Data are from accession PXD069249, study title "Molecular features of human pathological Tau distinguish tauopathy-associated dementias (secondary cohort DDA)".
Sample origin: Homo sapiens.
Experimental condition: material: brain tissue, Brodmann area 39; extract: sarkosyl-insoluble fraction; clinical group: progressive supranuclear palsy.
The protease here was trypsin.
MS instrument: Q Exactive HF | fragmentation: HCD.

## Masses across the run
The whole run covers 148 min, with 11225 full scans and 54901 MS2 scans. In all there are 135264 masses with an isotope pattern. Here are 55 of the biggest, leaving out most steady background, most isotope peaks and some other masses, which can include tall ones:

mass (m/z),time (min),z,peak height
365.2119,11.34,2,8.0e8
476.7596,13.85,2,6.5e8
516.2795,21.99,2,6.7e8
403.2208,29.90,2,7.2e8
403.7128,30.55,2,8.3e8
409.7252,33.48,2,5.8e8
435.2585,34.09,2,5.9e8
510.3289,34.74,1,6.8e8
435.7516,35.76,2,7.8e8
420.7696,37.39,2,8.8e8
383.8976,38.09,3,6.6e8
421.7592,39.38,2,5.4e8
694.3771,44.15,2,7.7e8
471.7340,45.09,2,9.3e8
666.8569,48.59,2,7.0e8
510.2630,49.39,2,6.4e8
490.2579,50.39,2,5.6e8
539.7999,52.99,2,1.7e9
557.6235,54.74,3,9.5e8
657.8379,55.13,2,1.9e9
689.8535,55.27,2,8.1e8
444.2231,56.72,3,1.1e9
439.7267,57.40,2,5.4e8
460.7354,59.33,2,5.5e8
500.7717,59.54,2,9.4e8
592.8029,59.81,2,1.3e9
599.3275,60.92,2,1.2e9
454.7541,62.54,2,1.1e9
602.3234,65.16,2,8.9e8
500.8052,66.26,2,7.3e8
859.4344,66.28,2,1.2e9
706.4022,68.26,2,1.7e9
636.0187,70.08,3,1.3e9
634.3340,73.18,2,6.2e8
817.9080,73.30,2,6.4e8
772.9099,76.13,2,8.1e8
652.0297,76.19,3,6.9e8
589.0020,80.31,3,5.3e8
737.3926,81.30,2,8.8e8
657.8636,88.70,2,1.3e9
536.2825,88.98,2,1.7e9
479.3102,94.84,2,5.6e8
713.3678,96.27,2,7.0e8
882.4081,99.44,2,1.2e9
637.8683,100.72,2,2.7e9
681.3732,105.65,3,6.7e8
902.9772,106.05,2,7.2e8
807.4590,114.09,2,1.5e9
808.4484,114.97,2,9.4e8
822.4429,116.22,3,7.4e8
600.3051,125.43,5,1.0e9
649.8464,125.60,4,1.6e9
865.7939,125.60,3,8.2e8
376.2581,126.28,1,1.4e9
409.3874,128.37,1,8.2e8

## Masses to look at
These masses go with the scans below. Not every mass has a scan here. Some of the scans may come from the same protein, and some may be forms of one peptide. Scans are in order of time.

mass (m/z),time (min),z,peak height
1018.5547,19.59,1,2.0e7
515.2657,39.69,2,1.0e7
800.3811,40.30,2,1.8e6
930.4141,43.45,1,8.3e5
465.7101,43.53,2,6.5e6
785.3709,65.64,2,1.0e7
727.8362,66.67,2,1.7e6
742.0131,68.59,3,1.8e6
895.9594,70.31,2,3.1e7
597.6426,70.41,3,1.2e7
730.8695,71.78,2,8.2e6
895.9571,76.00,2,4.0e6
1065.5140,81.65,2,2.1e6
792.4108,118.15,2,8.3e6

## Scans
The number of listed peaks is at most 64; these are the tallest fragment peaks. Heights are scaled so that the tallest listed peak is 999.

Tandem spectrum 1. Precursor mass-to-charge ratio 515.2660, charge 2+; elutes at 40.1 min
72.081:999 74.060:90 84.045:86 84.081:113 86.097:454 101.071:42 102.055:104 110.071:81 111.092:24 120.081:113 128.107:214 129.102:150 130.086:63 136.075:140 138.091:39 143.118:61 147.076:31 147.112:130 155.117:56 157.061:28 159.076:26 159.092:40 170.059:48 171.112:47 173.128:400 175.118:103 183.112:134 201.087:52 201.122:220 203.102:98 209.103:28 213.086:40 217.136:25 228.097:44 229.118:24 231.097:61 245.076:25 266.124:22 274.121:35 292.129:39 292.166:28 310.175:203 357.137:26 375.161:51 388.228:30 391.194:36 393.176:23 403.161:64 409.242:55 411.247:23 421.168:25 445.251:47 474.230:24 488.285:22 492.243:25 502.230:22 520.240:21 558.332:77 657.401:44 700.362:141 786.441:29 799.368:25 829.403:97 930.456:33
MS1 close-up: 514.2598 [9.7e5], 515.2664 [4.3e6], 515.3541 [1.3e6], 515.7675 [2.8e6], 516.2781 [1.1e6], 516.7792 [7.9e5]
Assignments: y1 +K at 147.112 | y2 +Y at 310.175 | y3 +V at 409.242 | y6 +GSF at 700.362 | y7 +E at 829.403 | y8 +T at 930.456 | b2 +VT at 201.122 | y1-H2O at 129.102 | y1-NH3 at 130.086 | y2-H2O at 292.166 | b2-H2O at 183.112 | a2 at 173.128 | internal-TE-CO at 203.102 | internal-TE-H2O at 213.086 | internal-TE at 231.097 | internal-GSF at 292.129 | internal-GSFV at 391.194 | internal-EGSF at 421.168 | imm. V at 72.081 | imm. T at 74.060 | imm. E-H2O at 84.045 | imm. K-NH3 at 84.081 | imm. E at 102.055 | imm. F at 120.081 | imm. Y at 136.075
Sequence: VTEGSFVYK (0.99)

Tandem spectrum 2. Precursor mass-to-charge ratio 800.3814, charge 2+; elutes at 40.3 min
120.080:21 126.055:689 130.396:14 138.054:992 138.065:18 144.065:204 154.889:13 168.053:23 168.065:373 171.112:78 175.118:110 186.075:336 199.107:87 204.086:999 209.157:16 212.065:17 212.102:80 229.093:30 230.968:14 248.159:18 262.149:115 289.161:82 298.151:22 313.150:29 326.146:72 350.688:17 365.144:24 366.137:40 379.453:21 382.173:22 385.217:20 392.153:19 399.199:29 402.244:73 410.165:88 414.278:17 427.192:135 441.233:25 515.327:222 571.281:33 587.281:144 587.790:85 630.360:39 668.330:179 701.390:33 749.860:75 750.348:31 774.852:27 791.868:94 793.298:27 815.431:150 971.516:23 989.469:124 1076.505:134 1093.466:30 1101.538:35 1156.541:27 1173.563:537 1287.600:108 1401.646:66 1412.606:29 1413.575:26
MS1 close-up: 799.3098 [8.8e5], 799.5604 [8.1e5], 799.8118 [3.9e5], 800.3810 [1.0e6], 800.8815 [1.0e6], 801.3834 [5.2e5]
Assignments: y1 +R at 175.118 | y2 +N at 289.161 | y3 +I at 402.244 | y4 +L at 515.327 | y5 +D at 630.360 | y6 +A at 701.390 | y7 +N at 815.431 | y8 +C[Propionamide] at 989.469 | y9 +S at 1076.505 | y10 +P at 1173.563 | y10^2 at 587.281 | y11 +N at 1287.600 | y12 +N at 1401.646 | y13^2 +P at 749.860 | b2 +TP at 199.107 | b3 +N at 313.150 | b4 +N at 427.192 | y3-NH3 at 385.217 | y10-NH3 at 1156.541 | b4-NH3 at 410.165 | a2 at 171.112 | a4 at 399.199 | prec-NH3^2 at 791.868 | internal-PNN at 326.146
Sequence: TPNNPSC[Propionamide]NADLINR (0.90)

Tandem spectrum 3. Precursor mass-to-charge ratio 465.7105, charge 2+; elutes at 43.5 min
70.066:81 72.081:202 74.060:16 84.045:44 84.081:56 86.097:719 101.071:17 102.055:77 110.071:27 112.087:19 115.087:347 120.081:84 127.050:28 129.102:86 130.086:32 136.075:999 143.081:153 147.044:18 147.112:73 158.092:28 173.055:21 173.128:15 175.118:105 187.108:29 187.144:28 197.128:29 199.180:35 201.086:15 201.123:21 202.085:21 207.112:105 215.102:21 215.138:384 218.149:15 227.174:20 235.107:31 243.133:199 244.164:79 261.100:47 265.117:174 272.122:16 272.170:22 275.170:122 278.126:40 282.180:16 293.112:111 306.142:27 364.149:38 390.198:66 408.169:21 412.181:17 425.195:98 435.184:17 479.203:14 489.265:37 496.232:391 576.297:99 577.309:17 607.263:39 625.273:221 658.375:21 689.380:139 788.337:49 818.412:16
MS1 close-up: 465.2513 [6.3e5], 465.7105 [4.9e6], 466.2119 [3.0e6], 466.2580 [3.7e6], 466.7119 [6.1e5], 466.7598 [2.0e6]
Assignments: y1 +R at 175.118 | y2 +C at 278.126 | y3 +F at 425.195 | y4 +A at 496.232 | y5 +E at 625.273 | y6 +Y at 788.337 | b2 +AA at 143.081 | b3 +Y at 306.142 | b4 +E at 435.184 | y1-NH3 at 158.092 | y2-NH3 at 261.100 | y3-NH3 at 408.169 | y4-NH3 at 479.203 | y5-H2O at 607.263 | a2 at 115.087 | internal-EA at 201.086 | internal-AY-CO at 207.112 | internal-AY at 235.107 | internal-YE-CO at 265.117 | internal-YE at 293.112 | internal-AYE at 364.149 | imm. E-H2O at 84.045 | imm. E at 102.055 | imm. R-NH3 at 112.087 | imm. F at 120.081 | imm. Y at 136.075
Sequence: AAYEAFCR (0.99)
Likely co-fragmented peptide: LELSVDGAK [z=2] - y1 at 147.112 | y2 at 218.149 | b2 at 243.133 | y3 at 275.170 | y4 at 390.198 | y5 at 489.265 | y6 at 576.297 | y7 at 689.380

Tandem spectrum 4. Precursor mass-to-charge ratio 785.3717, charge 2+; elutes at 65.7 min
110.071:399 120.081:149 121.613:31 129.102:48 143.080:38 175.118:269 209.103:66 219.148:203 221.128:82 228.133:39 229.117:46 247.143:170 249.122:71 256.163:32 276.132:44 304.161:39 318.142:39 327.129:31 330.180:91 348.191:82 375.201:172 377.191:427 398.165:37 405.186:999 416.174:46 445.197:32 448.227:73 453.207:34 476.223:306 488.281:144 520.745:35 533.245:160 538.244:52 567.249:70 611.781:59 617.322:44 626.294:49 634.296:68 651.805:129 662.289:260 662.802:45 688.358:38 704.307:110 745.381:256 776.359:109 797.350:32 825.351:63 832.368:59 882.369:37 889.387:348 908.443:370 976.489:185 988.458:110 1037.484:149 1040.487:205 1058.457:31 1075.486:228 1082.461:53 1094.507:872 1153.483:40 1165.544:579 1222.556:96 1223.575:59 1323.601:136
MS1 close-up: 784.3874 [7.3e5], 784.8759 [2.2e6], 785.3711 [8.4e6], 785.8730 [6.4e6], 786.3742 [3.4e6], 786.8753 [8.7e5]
Assignments: y1 +R at 175.118 | y3 +YD at 453.207 | y4 +N at 567.249 | y5 +H at 704.307 | y6 +Q at 832.368 | y7 +G at 889.387 | y7^2 at 445.197 | y8 +V at 988.458 | y9 +S at 1075.486 | y9^2 at 538.244 | y10 +F at 1222.556 | y10^2 at 611.781 | y11 +T at 1323.601 | b2 +VF at 247.143 | b3 +T at 348.191 | y9-NH3 at 1058.457 | b3-H2O at 330.180 | a2 at 219.148 | imm. H at 110.071 | imm. F at 120.081
Sequence: VFTFSVGQHNYDR (0.90)

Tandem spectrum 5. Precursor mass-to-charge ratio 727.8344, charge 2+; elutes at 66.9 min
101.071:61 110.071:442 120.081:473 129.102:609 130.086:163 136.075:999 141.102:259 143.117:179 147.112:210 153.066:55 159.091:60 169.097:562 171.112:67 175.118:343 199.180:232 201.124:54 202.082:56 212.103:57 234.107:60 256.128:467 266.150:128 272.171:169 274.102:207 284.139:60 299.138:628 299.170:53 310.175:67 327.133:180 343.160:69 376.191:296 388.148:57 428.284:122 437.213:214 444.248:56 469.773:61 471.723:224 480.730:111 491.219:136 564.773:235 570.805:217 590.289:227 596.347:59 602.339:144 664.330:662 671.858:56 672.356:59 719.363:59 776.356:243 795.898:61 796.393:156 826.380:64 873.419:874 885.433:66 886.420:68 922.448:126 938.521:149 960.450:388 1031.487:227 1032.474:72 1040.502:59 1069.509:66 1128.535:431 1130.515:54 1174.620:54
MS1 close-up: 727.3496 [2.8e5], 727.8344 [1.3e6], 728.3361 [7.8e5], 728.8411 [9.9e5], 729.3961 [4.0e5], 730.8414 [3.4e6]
Assignments: y1 +R at 175.118 | y3 +NS at 376.191 | y4 +D at 491.219 | y5 +V at 590.289 | y7 +PW at 873.419 | y7^2 at 437.213 | y8 +S at 960.450 | y8^2 at 480.730 | y9 +A at 1031.487 | y10 +P at 1128.535 | y10^2 at 564.773 | b2 +YY at 327.133 | y8-H2O^2 at 471.723 | a2 at 299.138 | internal-PA-CO at 141.102 | internal-PA at 169.097 | internal-NS at 202.082 | internal-PAS at 256.128 | internal-PW at 284.139 | imm. Y at 136.075 | imm. W at 159.091
Sequence: YYPASPWVDNSR (0.90)

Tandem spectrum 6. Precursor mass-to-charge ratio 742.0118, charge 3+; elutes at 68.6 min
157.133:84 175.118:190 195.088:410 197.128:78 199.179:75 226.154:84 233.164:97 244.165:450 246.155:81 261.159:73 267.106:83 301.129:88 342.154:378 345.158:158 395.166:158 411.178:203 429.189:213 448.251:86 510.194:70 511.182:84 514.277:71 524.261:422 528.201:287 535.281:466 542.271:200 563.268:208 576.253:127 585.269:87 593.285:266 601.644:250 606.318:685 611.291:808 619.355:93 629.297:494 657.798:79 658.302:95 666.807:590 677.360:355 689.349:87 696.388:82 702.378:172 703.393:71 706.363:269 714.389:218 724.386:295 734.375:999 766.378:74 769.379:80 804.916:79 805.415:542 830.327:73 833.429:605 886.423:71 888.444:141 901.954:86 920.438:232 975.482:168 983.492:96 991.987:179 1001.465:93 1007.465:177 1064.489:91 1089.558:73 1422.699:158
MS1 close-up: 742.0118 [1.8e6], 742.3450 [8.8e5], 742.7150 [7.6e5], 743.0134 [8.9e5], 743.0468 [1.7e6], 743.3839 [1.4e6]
Assignments: y1 +R at 175.118 | y2 +A at 246.155 | y4 +TT at 448.251 | y5 +S at 535.281 | y6 +A at 606.318 | y7 +A at 677.360 | y8 +G at 734.375 | y9 +A at 805.415 | y10 +D at 920.438 | y11 +S at 1007.465 | y12 +G at 1064.489 | y15^2 +PGN at 666.807 | b3 +IGC[Propionamide] at 345.158 | y15-H2O^2 at 657.798 | internal-PGNGSD at 528.201 | y15-H2O^2 isotope at 658.302
Sequence: IGC[Propionamide]FALSEPGNGSDAGAASTTAR (0.70)

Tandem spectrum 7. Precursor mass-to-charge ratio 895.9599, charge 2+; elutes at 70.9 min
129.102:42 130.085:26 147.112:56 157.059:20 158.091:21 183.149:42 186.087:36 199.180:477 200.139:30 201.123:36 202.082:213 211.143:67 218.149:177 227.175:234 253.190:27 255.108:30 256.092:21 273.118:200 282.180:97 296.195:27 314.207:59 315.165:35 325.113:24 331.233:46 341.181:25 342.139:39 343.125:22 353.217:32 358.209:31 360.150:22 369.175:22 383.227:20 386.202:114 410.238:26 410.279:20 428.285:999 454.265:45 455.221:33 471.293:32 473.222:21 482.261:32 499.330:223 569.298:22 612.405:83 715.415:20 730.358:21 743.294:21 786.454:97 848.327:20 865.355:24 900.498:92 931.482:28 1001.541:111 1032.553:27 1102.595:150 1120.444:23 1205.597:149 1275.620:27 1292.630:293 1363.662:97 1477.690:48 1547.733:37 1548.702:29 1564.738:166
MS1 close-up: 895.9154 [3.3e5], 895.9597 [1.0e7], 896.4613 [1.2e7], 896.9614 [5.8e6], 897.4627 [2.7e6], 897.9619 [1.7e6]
Assignments: y1 +K at 147.112 | y2 +A at 218.149 | y3 +L at 331.233 | y4 +P at 428.285 | y6 +LA at 612.405 | y7 +C[Propionamide] at 786.454 | y8 +N at 900.498 | y9 +T at 1001.541 | y10 +T at 1102.595 | y11 +C at 1205.597 | y12 +S at 1292.630 | y13 +A at 1363.662 | y15 +SN at 1564.738 | b2 +II at 227.175 | b3 +S at 314.207 | y1-H2O at 129.102 | y1-NH3 at 130.085 | y2-H2O at 200.139 | y2-NH3 at 201.123 | y14-H2O^2 at 730.358 | b3-H2O at 296.195 | b4-H2O at 410.238 | b5-NH3 at 482.261 | a2 at 199.180 | internal-NA-CO at 158.091 | internal-PL-CO at 183.149 | internal-NA at 186.087 | internal-SN at 202.082 | internal-PL at 211.143 | internal-SNA-H2O at 255.108 | internal-SNA at 273.118 | internal-LAP at 282.180 | internal-ISN at 315.165 | internal-APLA at 353.217 | internal-SNAS at 360.150 | internal-ISNA at 386.202
Sequence: IISNASCTTNC[Propionamide]LAPLAK (0.75)

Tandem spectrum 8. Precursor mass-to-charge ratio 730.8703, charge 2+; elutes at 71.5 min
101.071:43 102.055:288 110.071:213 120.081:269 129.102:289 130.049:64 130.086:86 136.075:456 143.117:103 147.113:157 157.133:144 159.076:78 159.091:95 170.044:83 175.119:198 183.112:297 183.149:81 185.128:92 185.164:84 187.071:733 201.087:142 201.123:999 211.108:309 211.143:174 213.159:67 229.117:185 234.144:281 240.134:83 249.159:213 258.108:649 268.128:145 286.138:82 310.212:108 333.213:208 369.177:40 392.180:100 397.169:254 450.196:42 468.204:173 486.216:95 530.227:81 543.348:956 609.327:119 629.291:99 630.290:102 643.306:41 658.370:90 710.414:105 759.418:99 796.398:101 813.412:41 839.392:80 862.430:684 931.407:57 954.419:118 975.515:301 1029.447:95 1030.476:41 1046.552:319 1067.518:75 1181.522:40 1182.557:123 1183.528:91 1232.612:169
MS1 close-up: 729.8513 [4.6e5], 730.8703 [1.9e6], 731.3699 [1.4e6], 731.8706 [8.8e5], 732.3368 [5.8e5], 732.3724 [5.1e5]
Assignments: y1 +K at 147.113 | y2 +S at 234.144 | y3 +V at 333.213 | y5 +PL at 543.348 | y6 +D at 658.370 | y7 +T at 759.418 | y8 +C at 862.430 | y9 +I at 975.515 | y10 +A at 1046.552 | y12 +GE at 1232.612 | b2 +EV at 229.117 | b3 +G at 286.138 | b5 +EA at 486.216 | y1-H2O at 129.102 | y1-NH3 at 130.086 | b2-H2O at 211.108 | b3-H2O at 268.128 | b4-H2O at 397.169 | b5-H2O at 468.204 | a1 at 102.055 | a2 at 201.123 | internal-AI-CO at 157.133 | internal-GE-CO at 159.076 | internal-PL-CO at 183.149 | internal-AI at 185.128 | internal-LV-CO at 185.164 | internal-GE at 187.071 | internal-EA at 201.087 | internal-PL at 211.143 | internal-LV at 213.159 | internal-GEA at 258.108 | internal-PLV at 310.212
Sequence: EVGEAICTDPLVSK (0.99)

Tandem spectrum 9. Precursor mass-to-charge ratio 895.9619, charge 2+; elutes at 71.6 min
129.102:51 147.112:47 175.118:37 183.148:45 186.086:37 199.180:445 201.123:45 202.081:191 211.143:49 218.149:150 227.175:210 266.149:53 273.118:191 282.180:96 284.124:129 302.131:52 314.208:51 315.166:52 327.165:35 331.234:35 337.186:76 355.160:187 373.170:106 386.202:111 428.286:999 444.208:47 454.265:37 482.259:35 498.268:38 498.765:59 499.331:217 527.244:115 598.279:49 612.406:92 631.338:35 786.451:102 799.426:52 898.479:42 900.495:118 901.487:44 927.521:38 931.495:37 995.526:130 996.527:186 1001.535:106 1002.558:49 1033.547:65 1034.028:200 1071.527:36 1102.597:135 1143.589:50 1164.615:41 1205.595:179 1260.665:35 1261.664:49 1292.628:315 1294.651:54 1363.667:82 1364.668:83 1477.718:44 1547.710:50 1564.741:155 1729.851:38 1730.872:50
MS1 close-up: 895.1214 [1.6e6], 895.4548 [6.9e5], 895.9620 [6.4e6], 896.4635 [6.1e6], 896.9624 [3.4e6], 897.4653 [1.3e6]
Assignments: y1 +K at 147.112 | y2 +A at 218.149 | y3 +L at 331.234 | y4 +P at 428.286 | y6 +LA at 612.406 | y7 +C[Propionamide] at 786.451 | y8 +N at 900.495 | y9 +T at 1001.535 | y10 +T at 1102.597 | y11 +C at 1205.595 | y12 +S at 1292.628 | y13 +A at 1363.667 | y14 +N at 1477.718 | y15 +S at 1564.741 | b2 +II at 227.175 | b3 +S at 314.208 | y1-H2O at 129.102 | y2-NH3 at 201.123 | y15-NH3 at 1547.710 | b5-NH3 at 482.259 | a2 at 199.180 | internal-PL-CO at 183.148 | internal-NA at 186.086 | internal-SN at 202.081 | internal-PL at 211.143 | internal-SNA at 273.118 | internal-LAP at 282.180 | internal-ISN at 315.166 | internal-ISNA at 386.202 | y13 isotope at 1364.668
Sequence: IISNASCTTNC[Propionamide]LAPLAK (0.90)

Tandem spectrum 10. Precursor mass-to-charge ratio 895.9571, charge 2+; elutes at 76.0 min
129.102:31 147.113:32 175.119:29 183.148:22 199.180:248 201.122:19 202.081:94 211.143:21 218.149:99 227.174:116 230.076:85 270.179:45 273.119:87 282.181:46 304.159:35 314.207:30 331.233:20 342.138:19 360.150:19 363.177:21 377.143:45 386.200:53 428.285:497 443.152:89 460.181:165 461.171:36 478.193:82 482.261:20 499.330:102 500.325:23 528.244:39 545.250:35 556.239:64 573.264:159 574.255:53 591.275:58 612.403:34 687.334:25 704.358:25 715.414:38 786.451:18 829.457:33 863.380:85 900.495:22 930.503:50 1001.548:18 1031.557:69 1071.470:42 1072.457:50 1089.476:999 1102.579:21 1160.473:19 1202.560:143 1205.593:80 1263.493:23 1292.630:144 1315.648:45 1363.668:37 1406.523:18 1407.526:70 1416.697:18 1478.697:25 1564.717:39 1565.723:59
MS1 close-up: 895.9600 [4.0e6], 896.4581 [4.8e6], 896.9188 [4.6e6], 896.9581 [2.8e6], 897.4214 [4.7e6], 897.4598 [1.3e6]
The same precursor as scan 9, but 4 min later. A modification may sit on another residue here, which would move the fragments between the two sites. Shared peaks include scan 9's y1, y2, y3, y4, y6, y11, y12 and y13.
Assignments: y1 +K at 147.113 | y2 +A at 218.149 | y3 +L at 331.233 | y4 +P at 428.285 | y6 +LA at 612.403 | y7 +C at 715.414 | y8 +N at 829.457 | y9 +T at 930.503 | y10 +T at 1031.557 | y11 +C[Propionamide] at 1205.593 | y12 +S at 1292.630 | y13 +A at 1363.668 | b2 +II at 227.174 | b3 +S at 314.207 | y1-H2O at 129.102 | y2-NH3 at 201.122 | b5-NH3 at 482.261 | a2 at 199.180 | internal-SNA at 273.119 | internal-LAP at 282.181 | internal-SNAS at 360.150 | internal-ISNA at 386.200
Sequence: IISNASC[Propionamide]TTNCLAPLAK (0.75)

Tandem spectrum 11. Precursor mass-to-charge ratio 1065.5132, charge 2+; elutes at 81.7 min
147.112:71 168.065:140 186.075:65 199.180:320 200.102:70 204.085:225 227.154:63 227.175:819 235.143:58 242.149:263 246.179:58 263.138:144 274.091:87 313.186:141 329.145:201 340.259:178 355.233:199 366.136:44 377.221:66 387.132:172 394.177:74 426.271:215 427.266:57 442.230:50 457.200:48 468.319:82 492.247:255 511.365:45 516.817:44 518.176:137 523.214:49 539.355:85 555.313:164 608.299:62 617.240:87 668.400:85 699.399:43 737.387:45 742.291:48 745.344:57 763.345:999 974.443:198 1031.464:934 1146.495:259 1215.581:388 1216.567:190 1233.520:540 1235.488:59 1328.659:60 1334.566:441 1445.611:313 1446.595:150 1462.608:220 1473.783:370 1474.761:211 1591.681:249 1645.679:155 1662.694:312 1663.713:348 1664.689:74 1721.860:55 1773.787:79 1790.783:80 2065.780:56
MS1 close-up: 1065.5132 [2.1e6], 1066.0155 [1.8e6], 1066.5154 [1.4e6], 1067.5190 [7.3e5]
Assignments: y1 +K at 147.112 | y2 +V at 246.179 | y3 +M at 377.221 | y4 +D at 492.247 | y6 +PC[Propionamide] at 763.345 | y8 +PN at 974.443 | y9 +G at 1031.464 | y10 +D at 1146.495 | y11 +S at 1233.520 | y12 +T at 1334.566 | y13 +Q at 1462.608 | y14 +E at 1591.681 | y15 +A at 1662.694 | y16 +Q at 1790.783 | b2 +LL at 227.175 | b3 +I at 340.259 | b4 +Q at 468.319 | b5 +A at 539.355 | b6 +E at 668.400 | y6-H2O at 745.344 | y13-NH3 at 1445.611 | y15-NH3 at 1645.679 | a2 at 199.180 | internal-QA at 200.102 | internal-IQ at 242.149 | internal-IQA at 313.186 | internal-QAE at 329.145 | internal-LIQ at 355.233 | internal-PC[Propionamide]D at 387.132 | internal-LIQA at 426.271 | internal-IQAE at 442.230 | internal-QAEQ at 457.200 | internal-PC[Propionamide]DM at 518.176 | internal-PC[Propionamide]DMV at 617.240
Sequence: LLIQAEQTSDGPNPC[Propionamide]DMVK (0.75)

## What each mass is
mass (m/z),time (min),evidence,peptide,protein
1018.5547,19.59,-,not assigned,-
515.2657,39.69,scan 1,VTEGSFVYK,GDI2
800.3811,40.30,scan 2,TPNNPSC[Propionamide]NADLINR,CACNA2D1
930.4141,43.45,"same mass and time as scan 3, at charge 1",AAYEAFCR,ALDH5A1
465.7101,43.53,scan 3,AAYEAFCR,ALDH5A1
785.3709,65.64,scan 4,VFTFSVGQHNYDR,CACNA2D1
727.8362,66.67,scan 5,YYPASPWVDNSR,CACNA2D1
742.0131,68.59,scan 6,IGC[Propionamide]FALSEPGNGSDAGAASTTAR (uncertain),"ACADS, if the peptide is right"
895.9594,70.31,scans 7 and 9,IISNASCTTNC[Propionamide]LAPLAK,GAPDH
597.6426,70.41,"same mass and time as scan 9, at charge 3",IISNASCTTNC[Propionamide]LAPLAK,GAPDH
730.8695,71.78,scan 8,EVGEAICTDPLVSK,ALDH5A1
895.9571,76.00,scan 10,IISNASC[Propionamide]TTNCLAPLAK (uncertain),"GAPDH, if the peptide is right"
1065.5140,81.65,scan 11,LLIQAEQTSDGPNPC[Propionamide]DMVK (uncertain),"CACNA2D1, if the peptide is right"
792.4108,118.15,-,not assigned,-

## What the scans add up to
- Scans 2, 4 and 5: 3 peptides of Voltage-dependent calcium channel subunit alpha-2/delta-1 (CACNA2D1, P54289). These scans cover residues 217-228, 384-396 and 691-704 of its 1103 residues. Scan 11 may belong here too.
- Scans 3 and 8: 2 peptides of Succinate-semialdehyde dehydrogenase, mitochondrial (ALDH5A1, P51649). These scans cover residues 104-111 and 266-279 of its 535 residues.